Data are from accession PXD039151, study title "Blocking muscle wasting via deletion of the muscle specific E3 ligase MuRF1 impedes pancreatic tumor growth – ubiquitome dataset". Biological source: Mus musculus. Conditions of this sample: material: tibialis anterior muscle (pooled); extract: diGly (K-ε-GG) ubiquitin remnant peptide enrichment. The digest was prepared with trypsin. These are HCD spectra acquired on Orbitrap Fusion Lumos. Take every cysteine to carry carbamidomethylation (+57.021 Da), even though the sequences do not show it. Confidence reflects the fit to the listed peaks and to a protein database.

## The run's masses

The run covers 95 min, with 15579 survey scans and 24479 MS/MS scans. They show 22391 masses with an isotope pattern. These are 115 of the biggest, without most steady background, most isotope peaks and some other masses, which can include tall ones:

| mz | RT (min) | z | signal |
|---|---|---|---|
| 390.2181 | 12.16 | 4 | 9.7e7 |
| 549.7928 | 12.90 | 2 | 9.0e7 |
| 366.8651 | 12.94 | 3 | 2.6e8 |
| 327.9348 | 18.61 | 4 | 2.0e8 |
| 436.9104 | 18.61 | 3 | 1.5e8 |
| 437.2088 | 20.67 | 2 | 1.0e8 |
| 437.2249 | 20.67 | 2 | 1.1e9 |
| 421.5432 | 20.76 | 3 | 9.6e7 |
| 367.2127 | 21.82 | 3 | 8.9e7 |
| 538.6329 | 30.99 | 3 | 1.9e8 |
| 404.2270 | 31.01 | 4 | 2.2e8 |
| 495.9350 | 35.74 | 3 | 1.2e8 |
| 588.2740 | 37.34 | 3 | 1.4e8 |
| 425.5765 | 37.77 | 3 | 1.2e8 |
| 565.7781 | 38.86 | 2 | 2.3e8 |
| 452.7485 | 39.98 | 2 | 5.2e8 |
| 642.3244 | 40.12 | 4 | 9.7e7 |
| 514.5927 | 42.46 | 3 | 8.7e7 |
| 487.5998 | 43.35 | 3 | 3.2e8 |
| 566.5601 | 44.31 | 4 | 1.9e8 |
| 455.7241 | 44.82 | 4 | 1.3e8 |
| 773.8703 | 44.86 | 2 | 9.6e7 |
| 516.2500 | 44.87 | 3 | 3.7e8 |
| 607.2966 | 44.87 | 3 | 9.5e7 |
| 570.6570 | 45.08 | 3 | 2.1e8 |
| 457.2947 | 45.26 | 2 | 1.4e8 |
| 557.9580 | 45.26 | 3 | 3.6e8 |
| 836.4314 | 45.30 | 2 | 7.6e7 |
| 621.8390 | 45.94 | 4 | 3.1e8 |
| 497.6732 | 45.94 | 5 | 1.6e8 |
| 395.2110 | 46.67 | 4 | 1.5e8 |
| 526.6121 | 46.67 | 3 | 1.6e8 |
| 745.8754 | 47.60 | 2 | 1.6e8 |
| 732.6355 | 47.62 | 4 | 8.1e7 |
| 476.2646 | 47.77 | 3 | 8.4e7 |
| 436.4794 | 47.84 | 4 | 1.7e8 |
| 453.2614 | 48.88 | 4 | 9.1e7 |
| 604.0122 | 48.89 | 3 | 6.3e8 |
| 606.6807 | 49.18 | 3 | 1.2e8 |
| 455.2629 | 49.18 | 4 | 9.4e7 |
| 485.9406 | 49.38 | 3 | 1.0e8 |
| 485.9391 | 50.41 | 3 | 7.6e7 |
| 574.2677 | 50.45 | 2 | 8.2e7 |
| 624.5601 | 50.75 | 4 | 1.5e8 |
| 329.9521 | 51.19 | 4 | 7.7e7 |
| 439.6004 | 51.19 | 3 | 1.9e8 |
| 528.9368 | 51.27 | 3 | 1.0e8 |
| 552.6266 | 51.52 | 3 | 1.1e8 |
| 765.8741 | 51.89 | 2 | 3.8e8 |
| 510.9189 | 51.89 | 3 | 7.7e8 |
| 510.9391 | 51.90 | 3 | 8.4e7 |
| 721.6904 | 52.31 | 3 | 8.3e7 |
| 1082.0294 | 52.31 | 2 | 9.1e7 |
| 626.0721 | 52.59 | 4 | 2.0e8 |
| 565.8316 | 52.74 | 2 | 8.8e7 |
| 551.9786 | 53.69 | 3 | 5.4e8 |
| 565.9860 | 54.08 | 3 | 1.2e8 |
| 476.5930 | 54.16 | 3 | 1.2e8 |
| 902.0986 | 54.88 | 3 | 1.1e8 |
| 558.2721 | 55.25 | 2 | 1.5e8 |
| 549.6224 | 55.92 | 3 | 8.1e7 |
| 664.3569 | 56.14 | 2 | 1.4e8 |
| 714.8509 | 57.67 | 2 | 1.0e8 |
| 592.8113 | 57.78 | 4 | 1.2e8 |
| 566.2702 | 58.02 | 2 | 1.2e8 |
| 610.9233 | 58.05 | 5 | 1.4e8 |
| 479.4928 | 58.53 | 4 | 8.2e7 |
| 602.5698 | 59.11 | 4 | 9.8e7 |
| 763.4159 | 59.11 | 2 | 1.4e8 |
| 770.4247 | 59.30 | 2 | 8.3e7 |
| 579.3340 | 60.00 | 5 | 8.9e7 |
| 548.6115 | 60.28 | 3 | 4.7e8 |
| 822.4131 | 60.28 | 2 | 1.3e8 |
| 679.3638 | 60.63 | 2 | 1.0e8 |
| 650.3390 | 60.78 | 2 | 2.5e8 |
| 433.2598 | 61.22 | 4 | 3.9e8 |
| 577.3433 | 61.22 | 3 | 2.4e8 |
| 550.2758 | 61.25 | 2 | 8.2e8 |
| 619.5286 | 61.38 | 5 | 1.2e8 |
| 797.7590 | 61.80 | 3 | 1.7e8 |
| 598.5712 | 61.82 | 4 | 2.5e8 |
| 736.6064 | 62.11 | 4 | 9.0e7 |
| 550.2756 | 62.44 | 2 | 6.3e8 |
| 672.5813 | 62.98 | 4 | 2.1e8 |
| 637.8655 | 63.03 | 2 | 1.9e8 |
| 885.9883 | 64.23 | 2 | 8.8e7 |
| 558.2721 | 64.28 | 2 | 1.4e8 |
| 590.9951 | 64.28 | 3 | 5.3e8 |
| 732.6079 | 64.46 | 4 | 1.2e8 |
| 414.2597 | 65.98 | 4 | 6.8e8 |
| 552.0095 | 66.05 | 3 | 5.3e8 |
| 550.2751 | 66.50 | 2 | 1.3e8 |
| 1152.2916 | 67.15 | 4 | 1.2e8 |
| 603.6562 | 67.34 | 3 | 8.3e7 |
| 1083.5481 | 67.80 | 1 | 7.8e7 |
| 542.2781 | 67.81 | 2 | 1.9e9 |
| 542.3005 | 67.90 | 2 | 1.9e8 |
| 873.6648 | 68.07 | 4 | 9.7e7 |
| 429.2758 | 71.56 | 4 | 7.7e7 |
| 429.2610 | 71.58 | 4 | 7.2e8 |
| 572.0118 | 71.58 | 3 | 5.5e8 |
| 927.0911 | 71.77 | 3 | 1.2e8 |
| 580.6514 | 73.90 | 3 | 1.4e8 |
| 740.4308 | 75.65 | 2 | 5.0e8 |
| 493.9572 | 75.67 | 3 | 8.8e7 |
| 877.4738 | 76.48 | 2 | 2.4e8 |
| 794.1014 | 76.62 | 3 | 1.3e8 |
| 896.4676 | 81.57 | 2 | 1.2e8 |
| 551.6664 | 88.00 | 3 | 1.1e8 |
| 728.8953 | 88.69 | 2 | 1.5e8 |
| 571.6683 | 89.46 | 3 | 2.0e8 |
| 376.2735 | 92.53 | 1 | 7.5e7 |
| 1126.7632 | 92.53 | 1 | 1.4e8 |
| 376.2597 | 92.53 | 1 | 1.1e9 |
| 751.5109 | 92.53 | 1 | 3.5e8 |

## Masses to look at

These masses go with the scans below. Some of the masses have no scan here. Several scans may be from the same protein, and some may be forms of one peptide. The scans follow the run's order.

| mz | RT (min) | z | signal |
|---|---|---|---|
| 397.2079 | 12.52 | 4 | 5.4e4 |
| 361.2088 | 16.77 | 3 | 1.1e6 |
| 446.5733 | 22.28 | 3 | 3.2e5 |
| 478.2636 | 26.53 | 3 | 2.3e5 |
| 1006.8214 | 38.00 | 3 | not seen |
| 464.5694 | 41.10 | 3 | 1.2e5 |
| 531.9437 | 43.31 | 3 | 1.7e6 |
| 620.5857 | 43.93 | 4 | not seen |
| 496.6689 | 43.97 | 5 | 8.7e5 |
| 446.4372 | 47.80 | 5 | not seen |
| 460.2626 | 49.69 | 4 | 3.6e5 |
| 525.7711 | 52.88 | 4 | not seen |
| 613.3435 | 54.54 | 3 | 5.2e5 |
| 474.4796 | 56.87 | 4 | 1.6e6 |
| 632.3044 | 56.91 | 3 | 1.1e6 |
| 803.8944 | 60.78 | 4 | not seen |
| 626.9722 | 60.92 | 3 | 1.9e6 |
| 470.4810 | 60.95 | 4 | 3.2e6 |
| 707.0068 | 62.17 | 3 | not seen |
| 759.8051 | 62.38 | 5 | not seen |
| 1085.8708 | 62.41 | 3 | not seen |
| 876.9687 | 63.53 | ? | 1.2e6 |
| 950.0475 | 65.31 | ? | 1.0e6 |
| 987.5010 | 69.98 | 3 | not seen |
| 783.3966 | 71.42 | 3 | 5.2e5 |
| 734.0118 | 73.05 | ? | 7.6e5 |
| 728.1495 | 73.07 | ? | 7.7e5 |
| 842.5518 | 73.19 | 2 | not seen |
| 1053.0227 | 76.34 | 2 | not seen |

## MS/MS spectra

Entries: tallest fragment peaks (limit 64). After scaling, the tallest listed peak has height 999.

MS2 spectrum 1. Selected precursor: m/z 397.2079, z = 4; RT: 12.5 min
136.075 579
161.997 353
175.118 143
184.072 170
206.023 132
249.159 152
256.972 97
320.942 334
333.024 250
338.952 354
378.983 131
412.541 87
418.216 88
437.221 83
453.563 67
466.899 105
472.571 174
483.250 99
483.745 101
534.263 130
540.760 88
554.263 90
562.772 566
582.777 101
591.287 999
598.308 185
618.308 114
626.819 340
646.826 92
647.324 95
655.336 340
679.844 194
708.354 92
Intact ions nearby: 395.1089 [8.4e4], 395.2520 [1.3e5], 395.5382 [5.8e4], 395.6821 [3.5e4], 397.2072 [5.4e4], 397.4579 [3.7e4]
Fragment assignments:
136.08: Imm-Y
175.12: y1
249.16: a2
437.22: y9+++
483.25: y6++
540.76: y7++
582.78: y8-NH3++
591.29: y8++
646.83: y9-NH3++
647.32: y9-NH3++ 13C
655.34: y9++
Best match: IYKTDRDK[GG]YNR, good, 95%

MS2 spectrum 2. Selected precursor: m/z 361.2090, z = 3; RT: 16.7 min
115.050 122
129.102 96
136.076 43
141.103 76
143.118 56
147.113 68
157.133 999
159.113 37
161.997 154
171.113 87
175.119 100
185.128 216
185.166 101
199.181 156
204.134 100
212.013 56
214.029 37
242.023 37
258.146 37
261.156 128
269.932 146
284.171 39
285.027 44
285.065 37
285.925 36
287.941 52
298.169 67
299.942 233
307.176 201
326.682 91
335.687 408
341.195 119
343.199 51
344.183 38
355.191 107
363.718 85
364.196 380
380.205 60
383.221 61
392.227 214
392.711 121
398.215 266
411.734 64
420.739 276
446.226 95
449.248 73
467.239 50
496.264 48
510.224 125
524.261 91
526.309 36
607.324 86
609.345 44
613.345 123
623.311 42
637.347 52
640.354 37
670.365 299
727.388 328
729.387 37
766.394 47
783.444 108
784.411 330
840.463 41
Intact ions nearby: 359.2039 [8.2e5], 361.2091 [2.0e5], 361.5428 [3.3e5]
Fragment assignments: -
Best match: none found

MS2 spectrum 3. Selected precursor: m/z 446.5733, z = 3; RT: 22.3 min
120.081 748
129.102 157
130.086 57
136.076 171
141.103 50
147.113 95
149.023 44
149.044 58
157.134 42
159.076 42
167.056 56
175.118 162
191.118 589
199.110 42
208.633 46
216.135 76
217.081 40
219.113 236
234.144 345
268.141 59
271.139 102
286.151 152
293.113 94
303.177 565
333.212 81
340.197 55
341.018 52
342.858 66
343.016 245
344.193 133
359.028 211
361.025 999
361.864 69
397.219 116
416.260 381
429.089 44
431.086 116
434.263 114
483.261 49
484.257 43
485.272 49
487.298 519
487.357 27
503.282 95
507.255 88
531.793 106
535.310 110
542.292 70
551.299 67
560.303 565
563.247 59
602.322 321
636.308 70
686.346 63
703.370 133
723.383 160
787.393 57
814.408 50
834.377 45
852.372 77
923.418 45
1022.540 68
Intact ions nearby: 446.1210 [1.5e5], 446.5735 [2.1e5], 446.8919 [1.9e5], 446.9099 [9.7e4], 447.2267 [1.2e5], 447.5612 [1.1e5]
Fragment assignments:
120.08: Imm-F
129.10: y1-H2O
130.09: y1-NH3
147.11: y1
191.12: a2
216.14: y2-H2O
219.11: b2
234.14: y2
333.21: y3
397.22: PGK[GG] internal
434.26: y4
483.26: y8++
535.31: y5
551.30: y10-H2O++
560.30: y10++
686.35: PGK[GG]STT internal
723.38: y7
1022.54: y9
Best match: FAPGK[GG]STTTVSK, firm, 99%

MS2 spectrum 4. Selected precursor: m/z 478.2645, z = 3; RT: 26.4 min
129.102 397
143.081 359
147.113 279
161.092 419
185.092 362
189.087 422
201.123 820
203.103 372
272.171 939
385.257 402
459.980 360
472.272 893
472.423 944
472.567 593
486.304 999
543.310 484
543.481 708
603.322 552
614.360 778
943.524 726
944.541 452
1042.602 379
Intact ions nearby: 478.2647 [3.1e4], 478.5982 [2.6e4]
Fragment assignments:
161.09: a2
185.09: TT-H2O internal
189.09: b2
201.12: TV internal
203.10: TT internal
272.17: y2
385.26: y3
472.27: y7++
486.30: y4
614.36: y5
943.52: y7
1042.60: y8
Best match: STTTVSK[GG]QTLPR, firm, 99%

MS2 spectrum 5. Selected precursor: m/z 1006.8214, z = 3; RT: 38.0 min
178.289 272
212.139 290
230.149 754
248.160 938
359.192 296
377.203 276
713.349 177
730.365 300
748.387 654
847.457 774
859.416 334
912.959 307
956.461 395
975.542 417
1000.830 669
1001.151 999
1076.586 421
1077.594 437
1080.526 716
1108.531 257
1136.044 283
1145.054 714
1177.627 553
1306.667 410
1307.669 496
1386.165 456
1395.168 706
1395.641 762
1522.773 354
Fragment assignments:
212.14: b2-H2O
230.15: b2
248.16: y2
359.19: y3-H2O
377.20: y3
713.35: b7-NH3
730.37: b7
748.39: y7
847.46: y8
859.42: b8
912.96: y18++
956.46: y19++
975.54: y9
1000.83: precursor-H2O+++
1001.15: precursor-NH3+++
1076.59: y10
1077.59: y10 13C
1080.53: y21++
1136.04: b22++
1145.05: y22++
1177.63: y11
1306.67: y12
1307.67: y12 13C
1386.17: b27++
1395.17: y27++
1522.77: y14
Best match: TKSENGLEFTSSGSAN[Deamidated]TETTKVNGSLETK, fair, 80%

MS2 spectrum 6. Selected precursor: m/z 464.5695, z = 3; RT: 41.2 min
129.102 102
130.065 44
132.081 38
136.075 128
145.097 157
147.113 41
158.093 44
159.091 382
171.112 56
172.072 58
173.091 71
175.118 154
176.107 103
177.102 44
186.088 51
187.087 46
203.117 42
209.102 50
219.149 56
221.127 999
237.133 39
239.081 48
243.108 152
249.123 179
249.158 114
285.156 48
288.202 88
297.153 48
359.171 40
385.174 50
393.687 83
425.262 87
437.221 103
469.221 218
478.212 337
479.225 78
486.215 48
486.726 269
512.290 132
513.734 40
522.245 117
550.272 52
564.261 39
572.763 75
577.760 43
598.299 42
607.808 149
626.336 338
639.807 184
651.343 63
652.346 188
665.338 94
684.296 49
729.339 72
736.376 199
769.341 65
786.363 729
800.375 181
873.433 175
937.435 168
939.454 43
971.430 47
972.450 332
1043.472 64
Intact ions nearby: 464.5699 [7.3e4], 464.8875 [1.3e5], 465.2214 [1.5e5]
Fragment assignments:
136.08: Imm-Y
158.09: y1-NH3
171.11: b2
175.12: y1
243.11: y3++
285.16: b3
437.22: y7-CH4SO++
469.22: y7++
598.30: y4
607.81: y11-CH4SO++
639.81: y11++
665.34: y5-CH4SO
729.34: y5
736.38: y6-CH4SO
800.38: y6
873.43: y7-CH4SO
937.44: y7
Best match: LGNAVHAMIM[Oxidation]YR, good, 95%; else LGNAVHAM[Oxidation]IMYR, speculative, 5%
The peaks do not settle the modification site.
Likely also present: TFTAWCNSHLR, 3+, precursor 464.89. Ions: b2 249.12, y2 288.20, y3 425.26, y4 512.29, y5 626.34, y6 786.36, y7 972.45

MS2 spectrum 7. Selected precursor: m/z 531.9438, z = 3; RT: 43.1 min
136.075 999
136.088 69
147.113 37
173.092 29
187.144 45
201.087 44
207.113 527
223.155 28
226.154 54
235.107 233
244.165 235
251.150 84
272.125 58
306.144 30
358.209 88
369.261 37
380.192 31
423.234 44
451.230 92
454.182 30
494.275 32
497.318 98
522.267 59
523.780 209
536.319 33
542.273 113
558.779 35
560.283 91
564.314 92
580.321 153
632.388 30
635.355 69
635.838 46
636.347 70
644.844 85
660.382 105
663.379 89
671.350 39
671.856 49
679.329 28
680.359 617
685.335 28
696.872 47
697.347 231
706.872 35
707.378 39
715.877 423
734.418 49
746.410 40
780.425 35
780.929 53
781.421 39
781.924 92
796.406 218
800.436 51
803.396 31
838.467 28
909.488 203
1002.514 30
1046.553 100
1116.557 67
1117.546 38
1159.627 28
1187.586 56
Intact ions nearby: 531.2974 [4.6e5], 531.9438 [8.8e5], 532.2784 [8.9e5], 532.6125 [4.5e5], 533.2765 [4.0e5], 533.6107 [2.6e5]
Fragment assignments:
136.08: Imm-Y
147.11: y1
173.09: AE-CO internal
201.09: AE internal
207.11: a2
235.11: b2
272.13: AEA internal
523.78: y8++
580.32: y9++
671.35: y11-H2O++
671.86: y11-NH3++
680.36: y11++
706.87: y12-H2O++
707.38: y12-H2O++ 13C
715.88: y12++
1046.55: y8
1159.63: y9
Best match: YAEALRDEIERTK, speculative, 30%

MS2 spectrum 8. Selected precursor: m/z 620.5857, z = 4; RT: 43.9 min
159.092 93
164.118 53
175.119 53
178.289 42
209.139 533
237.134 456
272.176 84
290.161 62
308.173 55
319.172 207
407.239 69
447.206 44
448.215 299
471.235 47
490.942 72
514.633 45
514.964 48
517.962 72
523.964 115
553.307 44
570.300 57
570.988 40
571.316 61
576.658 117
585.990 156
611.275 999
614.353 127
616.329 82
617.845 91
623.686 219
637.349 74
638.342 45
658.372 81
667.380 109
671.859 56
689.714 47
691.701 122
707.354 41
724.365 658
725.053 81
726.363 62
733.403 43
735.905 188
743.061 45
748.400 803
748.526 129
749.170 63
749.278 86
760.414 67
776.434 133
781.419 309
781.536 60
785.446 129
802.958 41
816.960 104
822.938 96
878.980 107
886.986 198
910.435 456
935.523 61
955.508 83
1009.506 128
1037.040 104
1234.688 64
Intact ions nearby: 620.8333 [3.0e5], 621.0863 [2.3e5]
Fragment assignments:
159.09: Imm-W
175.12: y1
209.14: a2
237.13: b2
290.16: b3-H2O
308.17: b3
319.17: y3
407.24: b4
447.21: y7-NH3++
448.22: y4
471.24: AVYH internal
490.94: b12+++
523.96: b13+++
570.30: b5
585.99: b14+++
611.28: y5
616.33: precursor-NH3++++
623.69: b15+++
637.35: y15+++
671.86: b11++
691.70: y16+++
707.35: b6
724.37: y6
735.91: b12++
748.40: y18+++
776.43: b13-H2O++
781.42: y19+++
785.45: b13++
822.94: y13++
886.99: y14++
910.44: y7
955.51: y15++
1009.51: y8
1037.04: y16++
Best match: HVAVYHKGRFFKVWLYEGSR, firm, 99%

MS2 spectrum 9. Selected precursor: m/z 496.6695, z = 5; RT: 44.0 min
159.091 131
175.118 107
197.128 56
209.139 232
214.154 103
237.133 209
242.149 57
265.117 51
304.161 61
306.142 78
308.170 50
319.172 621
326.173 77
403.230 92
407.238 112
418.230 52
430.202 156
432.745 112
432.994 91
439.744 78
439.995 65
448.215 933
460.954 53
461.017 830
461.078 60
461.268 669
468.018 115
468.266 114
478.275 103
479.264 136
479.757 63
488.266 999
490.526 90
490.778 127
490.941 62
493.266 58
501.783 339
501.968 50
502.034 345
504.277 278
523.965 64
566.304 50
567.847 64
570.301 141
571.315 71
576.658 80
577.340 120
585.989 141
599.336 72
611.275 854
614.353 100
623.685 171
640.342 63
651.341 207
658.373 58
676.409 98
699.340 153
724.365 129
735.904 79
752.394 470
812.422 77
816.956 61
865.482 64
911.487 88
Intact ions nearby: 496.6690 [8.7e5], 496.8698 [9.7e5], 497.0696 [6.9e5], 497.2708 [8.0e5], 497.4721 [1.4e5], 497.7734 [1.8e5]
Same neutral mass as scan 8, at another charge and at about the same time. The peaks in common include that scan's b13+++, b14+++, b15+++, y1, y3, y4, y5 and y6.
Fragment assignments:
159.09: Imm-W
175.12: y1
209.14: a2
237.13: b2
306.14: y5++
308.17: b3
319.17: y3
407.24: b4
418.23: b7++
430.20: y4-H2O
448.22: y4
490.94: b12+++
493.27: precursor-NH3^5
523.97: b13+++
570.30: b5
585.99: b14+++
611.28: y5
623.69: b15+++
724.37: y6
735.90: b12++
Best match: HVAVYHKGRFFKVWLYEGSR, firm, 99%
Likely also present: QLTFTVER, 2+, precursor 497.27. Ions: b2 242.15, y2 304.16, y3 403.23, y4 504.28, y5 651.34, y6 752.39

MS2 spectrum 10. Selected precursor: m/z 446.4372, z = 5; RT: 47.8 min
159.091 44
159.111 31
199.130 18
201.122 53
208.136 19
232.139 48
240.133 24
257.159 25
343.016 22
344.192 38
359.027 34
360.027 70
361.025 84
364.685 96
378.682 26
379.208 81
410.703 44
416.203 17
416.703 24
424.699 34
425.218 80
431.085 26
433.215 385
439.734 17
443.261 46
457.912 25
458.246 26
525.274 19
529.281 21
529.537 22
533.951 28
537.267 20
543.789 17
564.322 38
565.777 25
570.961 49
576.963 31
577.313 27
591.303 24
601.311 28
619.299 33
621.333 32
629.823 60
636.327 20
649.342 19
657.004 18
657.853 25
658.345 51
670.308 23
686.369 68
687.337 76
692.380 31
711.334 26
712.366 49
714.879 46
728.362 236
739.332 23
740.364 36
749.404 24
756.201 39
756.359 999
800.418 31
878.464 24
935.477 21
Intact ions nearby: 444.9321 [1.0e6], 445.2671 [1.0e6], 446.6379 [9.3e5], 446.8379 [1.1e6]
Fragment assignments:
159.09: Imm-W
232.14: y2
240.13: b2-NH3
257.16: b2
344.19: b3
379.21: y3
443.26: b4
649.34: y9-H2O++
658.35: y9++
670.31: b6-NH3
687.34: b6
714.88: y10++
749.40: y5
800.42: b7
935.48: y6
Best match: KQSVEDILKDHWQK[GG]FGR, good, 85%; else KQSVEDILK[GG]DHWQKFGR, speculative, 10%
The peaks do not settle the modification site.

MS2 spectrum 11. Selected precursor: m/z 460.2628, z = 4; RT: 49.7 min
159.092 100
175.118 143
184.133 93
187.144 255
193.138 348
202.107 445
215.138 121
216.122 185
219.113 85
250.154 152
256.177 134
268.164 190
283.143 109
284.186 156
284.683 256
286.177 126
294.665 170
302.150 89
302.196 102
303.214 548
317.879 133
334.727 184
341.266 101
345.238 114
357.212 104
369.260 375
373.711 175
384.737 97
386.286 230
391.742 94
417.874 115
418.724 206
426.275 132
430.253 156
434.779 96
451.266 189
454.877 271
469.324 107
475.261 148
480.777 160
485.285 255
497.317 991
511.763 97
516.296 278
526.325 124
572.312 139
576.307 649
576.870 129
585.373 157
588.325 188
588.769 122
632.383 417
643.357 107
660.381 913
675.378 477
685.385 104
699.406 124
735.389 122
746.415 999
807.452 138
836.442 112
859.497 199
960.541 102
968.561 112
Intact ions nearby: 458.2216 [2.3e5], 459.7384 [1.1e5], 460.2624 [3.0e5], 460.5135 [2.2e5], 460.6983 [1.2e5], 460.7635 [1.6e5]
Fragment assignments:
256.18: b2
286.18: ATI internal
341.27: a3
369.26: b3
373.71: y8++
430.25: y9++
480.78: y10++
497.32: b4
516.30: y11++
643.36: b5-NH3
660.38: b5
675.38: y7
735.39: y14++
746.42: y8
807.45: b6
859.50: y9
960.54: y10
Best match: RVIQYFATIAATGDLAK, good, 90%

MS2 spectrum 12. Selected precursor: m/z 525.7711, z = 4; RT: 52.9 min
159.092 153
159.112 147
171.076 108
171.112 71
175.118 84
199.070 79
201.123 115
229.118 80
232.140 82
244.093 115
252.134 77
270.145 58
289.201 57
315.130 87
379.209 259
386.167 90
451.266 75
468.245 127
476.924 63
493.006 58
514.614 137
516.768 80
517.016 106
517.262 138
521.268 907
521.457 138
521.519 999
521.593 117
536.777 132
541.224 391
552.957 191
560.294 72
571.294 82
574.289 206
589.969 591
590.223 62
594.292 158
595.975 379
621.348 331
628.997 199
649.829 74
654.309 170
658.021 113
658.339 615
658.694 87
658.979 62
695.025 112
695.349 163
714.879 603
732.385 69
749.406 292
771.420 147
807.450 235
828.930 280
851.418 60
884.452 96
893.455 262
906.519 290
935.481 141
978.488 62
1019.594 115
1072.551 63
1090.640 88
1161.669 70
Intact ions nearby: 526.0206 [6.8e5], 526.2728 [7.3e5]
Relative to scan 10, this peptide measures about 128.09 Da lighter. The peaks in common include that scan's y2, y3, y5, y6, y9++ and y10++.
Fragment assignments:
159.09: Imm-W
175.12: y1
199.07: b2-NH3
201.12: VE-CO internal
229.12: VE internal
232.14: y2
379.21: y3
468.25: y6++
476.92: y10+++
514.61: y11+++
521.27: precursor-H2O++++
521.52: precursor-NH3++++
536.78: y7++
541.22: b5-H2O
552.96: y12+++
574.29: b10-H2O++
594.29: y8++
595.98: y13+++
621.35: y4
629.00: y14+++
649.83: y9-NH3++
654.31: b6-H2O
658.34: y9++
714.88: y10++
732.39: y5-NH3
749.41: y5
771.42: y11++
828.93: y12++
884.45: y13-H2O++
893.46: y13++
935.48: y6
1072.55: y7
Best match: QSVEDILKDHWQK[GG]FGR, firm, 99%

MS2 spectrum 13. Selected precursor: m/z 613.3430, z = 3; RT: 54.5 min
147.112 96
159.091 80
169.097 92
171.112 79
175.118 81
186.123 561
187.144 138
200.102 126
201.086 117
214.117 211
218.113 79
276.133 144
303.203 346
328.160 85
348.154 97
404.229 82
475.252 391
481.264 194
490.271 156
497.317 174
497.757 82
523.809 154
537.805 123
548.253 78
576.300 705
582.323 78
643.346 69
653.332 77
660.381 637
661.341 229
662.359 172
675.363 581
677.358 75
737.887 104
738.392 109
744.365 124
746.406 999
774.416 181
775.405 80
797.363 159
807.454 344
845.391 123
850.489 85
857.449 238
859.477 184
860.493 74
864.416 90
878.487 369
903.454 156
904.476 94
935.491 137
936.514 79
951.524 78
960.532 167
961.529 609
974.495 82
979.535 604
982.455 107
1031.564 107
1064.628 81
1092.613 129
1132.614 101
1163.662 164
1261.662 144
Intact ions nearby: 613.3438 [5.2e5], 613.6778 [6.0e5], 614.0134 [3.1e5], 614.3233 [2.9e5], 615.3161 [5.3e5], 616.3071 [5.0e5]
Same neutral mass as scan 11, at another charge, but 5 min later. The peaks in common include that scan's b4, b5, b6, y7, y8 and y10.
Fragment assignments:
147.11: y1
404.23: b6++
481.26: b8-H2O++
490.27: b8++
497.32: b4
537.81: b9-H2O++
582.32: b10++
643.35: b5-NH3
660.38: b5
662.36: y13-H2O++
675.36: y7
746.41: y8
807.45: b6
850.49: a7
859.48: y9
878.49: b7
960.53: y10
961.53: b8-H2O
979.54: b8
1031.56: y11
1064.63: a9
1092.61: b9
1163.66: b10
Best match: RVIQYFATIAATGDLAK, firm, 99%

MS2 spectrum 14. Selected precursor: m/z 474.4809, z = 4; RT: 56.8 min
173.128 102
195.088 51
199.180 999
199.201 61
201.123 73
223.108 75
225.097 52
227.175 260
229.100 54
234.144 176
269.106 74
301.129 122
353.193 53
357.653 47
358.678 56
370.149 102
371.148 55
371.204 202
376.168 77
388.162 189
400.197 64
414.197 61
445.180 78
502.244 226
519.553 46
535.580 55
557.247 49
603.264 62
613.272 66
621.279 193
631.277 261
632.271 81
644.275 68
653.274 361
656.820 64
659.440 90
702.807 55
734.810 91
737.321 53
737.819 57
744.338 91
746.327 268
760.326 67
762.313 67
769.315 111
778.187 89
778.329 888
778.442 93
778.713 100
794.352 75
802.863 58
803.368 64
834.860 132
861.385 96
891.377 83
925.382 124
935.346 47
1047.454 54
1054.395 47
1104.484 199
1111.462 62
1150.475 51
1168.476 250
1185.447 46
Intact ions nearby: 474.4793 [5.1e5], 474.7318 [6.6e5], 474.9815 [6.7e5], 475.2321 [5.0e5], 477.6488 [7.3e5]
Fragment assignments:
173.13: LS-CO internal
195.09: HG internal
199.18: a2
201.12: LS internal
225.10: HS internal
227.18: b2
234.14: y2
269.11: MH internal
301.13: YH internal
353.19: y3-H2O
370.15: SYH-H2O internal
371.20: y3
388.16: SYH internal
445.18: SYHG internal
502.24: y4
613.27: y5-H2O
621.28: y10-CH4SO++
631.28: y5
644.28: y10-H2O++
653.27: y10++
702.81: y11-CH4SO++
734.81: y11++
746.33: y12-CH4SO++
760.33: y6-H2O
769.32: y12-H2O++
778.33: y12++
802.86: y13-CH4SO++
803.37: y13-CH4SO++ 13C
834.86: y13++
861.39: y7-CH4SO
925.38: y7
1104.48: y9-CH4SO
1111.46: y8
1150.48: y9-H2O
1168.48: y9
Best match: LLLSYHGWM[Oxidation]FEMHSK, firm, 99%

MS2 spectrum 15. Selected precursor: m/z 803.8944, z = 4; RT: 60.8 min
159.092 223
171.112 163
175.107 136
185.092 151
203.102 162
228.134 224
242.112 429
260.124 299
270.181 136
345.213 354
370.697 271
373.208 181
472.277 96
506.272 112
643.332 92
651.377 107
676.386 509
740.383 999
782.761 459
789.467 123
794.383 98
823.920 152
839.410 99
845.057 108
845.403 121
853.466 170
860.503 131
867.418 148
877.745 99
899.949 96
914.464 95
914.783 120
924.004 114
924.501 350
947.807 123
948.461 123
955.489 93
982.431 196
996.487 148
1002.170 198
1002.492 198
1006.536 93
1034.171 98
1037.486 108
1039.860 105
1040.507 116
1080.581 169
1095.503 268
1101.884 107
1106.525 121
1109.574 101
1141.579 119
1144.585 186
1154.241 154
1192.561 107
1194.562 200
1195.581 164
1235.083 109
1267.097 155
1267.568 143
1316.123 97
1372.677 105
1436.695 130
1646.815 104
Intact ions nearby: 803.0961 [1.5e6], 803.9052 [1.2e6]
Fragment assignments: -
Best match: no confident match
Part of the spectrum fits: TTGIVLDSGDGVTHNVPIYEGYALPHAIM[Oxidation]R, 4+, precursor 803.90. Ions: b2 203.10, b3 260.12, b4 373.21, b5 472.28, y4 506.27, y5 643.33, y6 740.38, y7 853.47, y12 1436.70

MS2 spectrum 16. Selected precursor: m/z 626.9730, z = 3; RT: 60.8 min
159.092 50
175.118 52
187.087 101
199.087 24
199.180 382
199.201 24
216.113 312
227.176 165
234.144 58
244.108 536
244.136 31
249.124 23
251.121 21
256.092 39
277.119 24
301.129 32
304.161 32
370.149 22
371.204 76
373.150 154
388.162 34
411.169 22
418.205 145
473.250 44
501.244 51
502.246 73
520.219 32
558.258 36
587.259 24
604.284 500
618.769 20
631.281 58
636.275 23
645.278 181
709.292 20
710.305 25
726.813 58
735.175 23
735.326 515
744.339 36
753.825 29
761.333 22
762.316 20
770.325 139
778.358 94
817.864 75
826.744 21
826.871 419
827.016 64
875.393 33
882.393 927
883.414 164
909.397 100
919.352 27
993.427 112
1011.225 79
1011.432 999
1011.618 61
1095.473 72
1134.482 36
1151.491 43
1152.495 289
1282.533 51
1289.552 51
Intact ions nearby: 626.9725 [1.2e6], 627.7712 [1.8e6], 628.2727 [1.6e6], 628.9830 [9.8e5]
Against scan 14, the neutral mass is about 16.00 Da lighter. Recurring here: scan 14's b2, y2, y3, y4 and y5. Moved by the same mass, divided by the ion's charge: scan 14's y7 to 909.40, y8 to 1095.47, y9 to 1152.50, y10++ to 645.28, y11++ to 726.81.
Fragment assignments:
159.09: Imm-W
199.18: a2
227.18: b2
234.14: y2
370.15: SYH-H2O internal
371.20: y3
388.16: SYH internal
501.24: LSYH internal
502.25: y4
631.28: y5
636.28: y10-H2O++
645.28: y10++
726.81: y11++
761.33: y6-NH3
770.33: y12++
778.36: y6
817.86: y13-H2O++
826.87: y13++
883.41: y14++
909.40: y7
1095.47: y8
1134.48: y9-H2O
1152.50: y9
1289.55: y10
Best match: LLLSYHGWMFEMHSK, firm, 99%
Likely also present: GWEFMWNER, 2+, precursor 627.77. Ions: y1 175.12, b2 244.11, y2 304.16, b3 373.15, y3 418.21, b4 520.22, y4 604.28, y5 735.33, y6 882.39, y7 1011.43

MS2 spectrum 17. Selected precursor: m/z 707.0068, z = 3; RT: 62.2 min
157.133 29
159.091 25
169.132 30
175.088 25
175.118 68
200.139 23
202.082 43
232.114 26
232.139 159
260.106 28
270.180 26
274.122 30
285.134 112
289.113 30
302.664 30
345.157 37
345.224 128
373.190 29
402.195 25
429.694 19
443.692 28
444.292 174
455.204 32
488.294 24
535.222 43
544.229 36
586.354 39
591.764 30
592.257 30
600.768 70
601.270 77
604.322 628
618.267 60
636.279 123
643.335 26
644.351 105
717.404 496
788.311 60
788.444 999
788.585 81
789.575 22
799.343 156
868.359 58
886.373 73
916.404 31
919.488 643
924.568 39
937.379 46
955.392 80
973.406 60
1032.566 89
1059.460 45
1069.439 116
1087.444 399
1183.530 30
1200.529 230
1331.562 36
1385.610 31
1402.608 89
Fragment assignments:
175.12: y1
202.08: SN internal
232.14: y2
260.11: CV internal
270.18: VLG internal
274.12: IC internal
285.13: b2
289.11: SSN internal
302.66: y5++
345.16: AIC internal
345.22: y3
373.19: ICV internal
402.20: SSNL internal
443.69: b7++
444.29: y4
455.20: b4-H2O
535.22: b9-H2O++
544.23: b9++
591.76: b10-H2O++
592.26: b10-NH3++
600.77: b10++
601.27: b10++ 13C
604.32: y5
618.27: b5-H2O
636.28: b5
717.40: y6
788.44: y7
799.34: b6
868.36: b7-H2O
886.37: b7
919.49: y8
955.39: b8-H2O
973.41: b8
1032.57: y9
1069.44: b9-H2O
1087.44: b9
1200.53: b10
1331.56: b11
1402.61: b12
Best match: FHSTYYSSNLMAICVLGR, firm, 99%

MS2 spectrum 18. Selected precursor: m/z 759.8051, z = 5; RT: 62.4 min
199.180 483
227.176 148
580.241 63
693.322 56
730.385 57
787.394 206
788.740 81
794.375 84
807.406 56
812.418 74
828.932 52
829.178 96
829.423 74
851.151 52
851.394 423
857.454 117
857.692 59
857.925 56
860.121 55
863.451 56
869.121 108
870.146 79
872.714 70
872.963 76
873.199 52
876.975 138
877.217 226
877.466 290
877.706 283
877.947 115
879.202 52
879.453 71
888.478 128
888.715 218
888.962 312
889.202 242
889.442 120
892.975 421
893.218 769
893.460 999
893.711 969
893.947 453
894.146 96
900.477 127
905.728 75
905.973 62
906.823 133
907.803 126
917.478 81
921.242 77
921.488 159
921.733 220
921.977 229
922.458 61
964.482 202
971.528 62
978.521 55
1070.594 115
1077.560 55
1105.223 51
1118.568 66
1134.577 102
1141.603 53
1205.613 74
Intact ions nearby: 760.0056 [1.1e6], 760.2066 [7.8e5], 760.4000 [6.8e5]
Fragment assignments:
199.18: a2
227.18: b2
580.24: y4
693.32: y5
787.39: y7-CH4SO
794.38: y6
851.39: y7
863.45: y22+++
900.48: y8-CH4SO
906.82: b24+++
964.48: y8
978.52: b9
1077.56: y9
1134.58: y10
1205.61: y11
Best match: LLASIDIDHTQYKFGHTKVFFKAGLLGTLEEM[Oxidation]R, good, 90%

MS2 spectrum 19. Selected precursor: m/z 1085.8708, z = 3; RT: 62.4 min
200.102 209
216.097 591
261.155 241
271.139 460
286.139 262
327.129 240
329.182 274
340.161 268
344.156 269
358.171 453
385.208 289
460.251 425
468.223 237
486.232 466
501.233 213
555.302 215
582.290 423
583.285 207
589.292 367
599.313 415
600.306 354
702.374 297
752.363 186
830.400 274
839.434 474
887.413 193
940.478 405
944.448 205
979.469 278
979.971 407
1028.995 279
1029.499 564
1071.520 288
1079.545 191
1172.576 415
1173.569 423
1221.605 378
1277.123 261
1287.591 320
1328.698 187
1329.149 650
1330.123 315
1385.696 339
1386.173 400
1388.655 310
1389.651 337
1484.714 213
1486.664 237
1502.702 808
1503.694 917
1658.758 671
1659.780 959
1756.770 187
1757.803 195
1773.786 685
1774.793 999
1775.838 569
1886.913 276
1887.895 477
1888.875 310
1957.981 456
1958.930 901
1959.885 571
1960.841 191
Fragment assignments:
200.10: AQ internal
216.10: QS internal
261.16: y2
271.14: b3
286.14: GDL internal
329.18: SQL internal
340.16: b4-H2O
344.16: QSQ internal
358.17: b4
385.21: GDLV internal
460.25: y4
468.22: b5-H2O
486.23: b5
582.29: b6-NH3
589.29: y5
599.31: b6
702.37: y6
839.43: y7
887.41: y16++
940.48: y8
979.47: y18++
979.97: y18++ 13C
1029.00: y19++
1029.50: y19++ 13C
1071.52: y9
1079.55: precursor-H2O+++
1172.58: y10
1173.57: y10 13C
1277.12: b25++
1287.59: y11
1388.66: y12
1389.65: b27-NH3++
1502.70: y13
1503.69: y13 13C
1658.76: y15
1756.77: y16-NH3
1773.79: y16
1774.79: y16 13C
1886.91: y17
Best match: AAQSQLSQGDLVVAIDGVNTDTMTHLEAQNK as its M+1 isotope, tentative, 55%; else AAQSQLSQGDLVVAIDGVN[Deamidated]TDTMTHLEAQNK, speculative, 20%

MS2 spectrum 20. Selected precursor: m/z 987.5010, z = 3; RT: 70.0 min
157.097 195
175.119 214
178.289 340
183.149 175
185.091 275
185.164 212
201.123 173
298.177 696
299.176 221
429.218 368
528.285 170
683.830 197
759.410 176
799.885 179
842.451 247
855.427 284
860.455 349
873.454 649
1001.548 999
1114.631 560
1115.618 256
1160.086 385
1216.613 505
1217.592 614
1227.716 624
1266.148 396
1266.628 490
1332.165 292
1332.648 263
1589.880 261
Fragment assignments:
157.10: a2
175.12: y1
185.09: b2
298.18: b3
429.22: b4
528.29: b5
759.41: y7
860.46: y15++
873.45: y8
1001.55: y9
1114.63: y10
1216.61: y21++
1227.72: y11
1266.15: y22++
Best match: SPLMVNSNYYAMDFVLIKNTNVQAAR as its M+1 isotope, good, 90%

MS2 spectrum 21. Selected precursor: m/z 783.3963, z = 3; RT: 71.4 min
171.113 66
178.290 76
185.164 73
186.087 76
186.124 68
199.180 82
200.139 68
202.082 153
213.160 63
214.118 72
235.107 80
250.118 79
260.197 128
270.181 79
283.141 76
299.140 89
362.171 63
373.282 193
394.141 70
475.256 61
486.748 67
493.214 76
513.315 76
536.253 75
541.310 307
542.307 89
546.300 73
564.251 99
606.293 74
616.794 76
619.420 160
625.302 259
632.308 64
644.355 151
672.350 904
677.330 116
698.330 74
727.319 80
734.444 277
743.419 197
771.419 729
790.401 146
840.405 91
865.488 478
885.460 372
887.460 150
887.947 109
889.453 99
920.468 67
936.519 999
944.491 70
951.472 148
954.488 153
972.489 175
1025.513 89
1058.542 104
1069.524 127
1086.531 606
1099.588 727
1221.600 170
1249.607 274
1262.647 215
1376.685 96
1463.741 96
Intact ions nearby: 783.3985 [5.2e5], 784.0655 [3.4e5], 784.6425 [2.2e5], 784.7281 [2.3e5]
Fragment assignments:
185.16: VL-CO internal
186.12: VN-CO internal
202.08: NS internal
213.16: VL internal
214.12: VN internal
235.11: YA internal
260.20: y2
362.17: DFV internal
373.28: y3
394.14: MDF internal
475.26: DFVL internal
486.75: b9++
493.21: MDFV internal
513.32: a5
541.31: b5
616.79: b11-NH3++
619.42: y5
625.30: b11++
644.36: a6
672.35: b6
698.33: b12-NH3++
734.44: y6
743.42: a7
771.42: b7
865.49: y7
885.46: b8
936.52: y8
954.49: b9-H2O
972.49: b9
1058.54: a10
1069.52: b10-NH3
1086.53: b10
1099.59: y9
1221.60: a11
1249.61: b11
1262.65: y10
1376.69: y11
1463.74: y12
Best match: SRSPLMVNSNYYAMDFVLIK, firm, 99%

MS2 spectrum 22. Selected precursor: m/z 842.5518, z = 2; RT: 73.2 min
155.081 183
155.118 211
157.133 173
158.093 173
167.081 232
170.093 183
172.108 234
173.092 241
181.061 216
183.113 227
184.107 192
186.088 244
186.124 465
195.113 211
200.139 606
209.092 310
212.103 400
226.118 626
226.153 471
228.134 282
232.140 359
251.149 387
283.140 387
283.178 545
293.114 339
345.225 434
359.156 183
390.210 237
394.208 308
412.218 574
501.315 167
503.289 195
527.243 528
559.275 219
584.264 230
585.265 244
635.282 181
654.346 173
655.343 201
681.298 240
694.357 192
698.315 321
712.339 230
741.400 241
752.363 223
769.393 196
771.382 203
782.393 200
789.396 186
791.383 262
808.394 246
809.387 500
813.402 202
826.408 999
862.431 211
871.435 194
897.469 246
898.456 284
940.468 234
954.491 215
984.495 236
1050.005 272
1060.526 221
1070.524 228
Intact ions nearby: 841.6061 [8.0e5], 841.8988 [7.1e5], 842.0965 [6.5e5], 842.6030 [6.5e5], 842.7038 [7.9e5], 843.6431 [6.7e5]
Fragment assignments: -
Best match: no confident match

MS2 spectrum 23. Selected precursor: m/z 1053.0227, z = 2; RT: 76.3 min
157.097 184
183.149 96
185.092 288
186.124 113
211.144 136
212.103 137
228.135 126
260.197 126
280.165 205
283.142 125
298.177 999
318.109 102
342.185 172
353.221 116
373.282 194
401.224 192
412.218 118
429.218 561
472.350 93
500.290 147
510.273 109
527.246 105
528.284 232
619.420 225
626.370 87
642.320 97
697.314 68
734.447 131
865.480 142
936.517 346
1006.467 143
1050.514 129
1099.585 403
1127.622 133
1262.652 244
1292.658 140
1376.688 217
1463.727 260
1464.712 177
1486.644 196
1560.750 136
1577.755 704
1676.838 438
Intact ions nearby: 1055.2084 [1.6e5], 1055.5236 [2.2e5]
Compared with scan 21, the neutral mass is about 243.14 Da lighter. Shared peaks include that scan's y5, y6, y7, y8, y9, y10, y11 and y12. Shifted by that mass: that scan's b5 to 298.18 (b3 here), b6 to 429.22 (b4 here), b7 to 528.28 (b5 here), b11 to 1006.47 (b9 here).
Fragment assignments:
157.10: a2
183.15: PL-CO internal
185.09: b2
211.14: PL internal
260.20: y2
280.17: b3-H2O
298.18: b3
342.19: PLM internal
373.28: y3
401.22: a4
429.22: b4
472.35: y4
500.29: a5
510.27: b5-H2O
528.28: b5
619.42: y5
734.45: y6
865.48: y7
936.52: y8
1006.47: b9
1099.59: y9
1262.65: y10
1376.69: y11
1463.73: y12
1486.64: b13
1560.75: y13-NH3
1577.76: y13
1676.84: y14
Best match: SPLMVNSNYYAMDFVLIK, firm, 99%

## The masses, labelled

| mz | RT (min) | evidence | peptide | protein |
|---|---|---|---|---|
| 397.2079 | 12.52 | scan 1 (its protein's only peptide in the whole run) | IYKTDRDK[GG]YNR | Ube2d3 (or a close relative) (rests on one peptide) |
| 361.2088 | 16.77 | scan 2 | not assigned | - |
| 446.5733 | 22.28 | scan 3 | FAPGK[GG]STTTVSK | Ldb3 |
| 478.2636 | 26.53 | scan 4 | STTTVSK[GG]QTLPR | Ldb3 |
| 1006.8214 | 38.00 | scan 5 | TKSENGLEFTSSGSAN[Deamidated]TETTKVNGSLETK (uncertain) | Vdac1, if the peptide is right |
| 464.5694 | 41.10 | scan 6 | LGNAVHAMIM[Oxidation]YR (site uncertain) | Cpt1b |
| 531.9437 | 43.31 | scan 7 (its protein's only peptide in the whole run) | YAEALRDEIERTK (only a guess) | Magea6, if the peptide is right (rests on one peptide) |
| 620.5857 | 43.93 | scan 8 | HVAVYHKGRFFKVWLYEGSR | Cpt1b |
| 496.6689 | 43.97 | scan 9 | HVAVYHKGRFFKVWLYEGSR | Cpt1b |
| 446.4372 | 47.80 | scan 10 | KQSVEDILKDHWQK[GG]FGR (site uncertain) | Pgm1 |
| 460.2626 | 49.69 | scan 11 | RVIQYFATIAATGDLAK | Myh3 |
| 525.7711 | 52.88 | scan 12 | QSVEDILKDHWQK[GG]FGR | Pgm1 |
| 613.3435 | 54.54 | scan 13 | RVIQYFATIAATGDLAK | Myh3 |
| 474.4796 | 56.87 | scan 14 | LLLSYHGWM[Oxidation]FEMHSK | Cpt1b |
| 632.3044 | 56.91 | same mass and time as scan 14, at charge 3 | LLLSYHGWM[Oxidation]FEMHSK | Cpt1b |
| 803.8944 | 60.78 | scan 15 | not assigned | - |
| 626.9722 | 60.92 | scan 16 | LLLSYHGWMFEMHSK | Cpt1b |
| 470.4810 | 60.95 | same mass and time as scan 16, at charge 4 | LLLSYHGWMFEMHSK | Cpt1b |
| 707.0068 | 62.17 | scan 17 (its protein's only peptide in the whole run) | FHSTYYSSNLMAICVLGR | Ide (rests on one peptide) |
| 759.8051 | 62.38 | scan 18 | LLASIDIDHTQYKFGHTKVFFKAGLLGTLEEM[Oxidation]R | Myh3 |
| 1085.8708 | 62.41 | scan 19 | AAQSQLSQGDLVVAIDGVNTDTMTHLEAQNK as its M+1 isotope (uncertain) | Ldb3, if the peptide is right |
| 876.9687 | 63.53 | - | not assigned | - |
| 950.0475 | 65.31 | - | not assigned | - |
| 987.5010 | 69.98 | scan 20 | SPLMVNSNYYAMDFVLIKNTNVQAAR as its M+1 isotope | Cpt1b |
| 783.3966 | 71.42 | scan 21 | SRSPLMVNSNYYAMDFVLIK | Cpt1b |
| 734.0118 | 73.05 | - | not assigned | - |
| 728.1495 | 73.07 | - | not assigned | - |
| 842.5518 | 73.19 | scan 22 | not assigned | - |
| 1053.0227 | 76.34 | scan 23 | SPLMVNSNYYAMDFVLIK | Cpt1b |

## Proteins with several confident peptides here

- Scans 3 and 4: 2 peptides of LIM domain-binding protein 3 (Ldb3, Q9JKS4). These scans cover residues 496-512 of its 723 residues. Scan 19 may belong here too.
- Scans 6, 8, 9, 14, 16, 20, 21 and 23: 6 peptides of Carnitine O-palmitoyltransferase 1, muscle isoform (Cpt1b, Q924X2). These scans cover residues 130-144, 246-285 and 334-353 of its 772 residues.
- Scans 10 and 12: 2 peptides of Phosphoglucomutase-1 (Pgm1, Q9D0F9). These scans cover residues 406-422 of its 562 residues.
- Scans 11, 13 and 18: 2 peptides of Myosin-3 (Myh3, P13541). These scans cover residues 191-207 and 746-778 of its 1940 residues.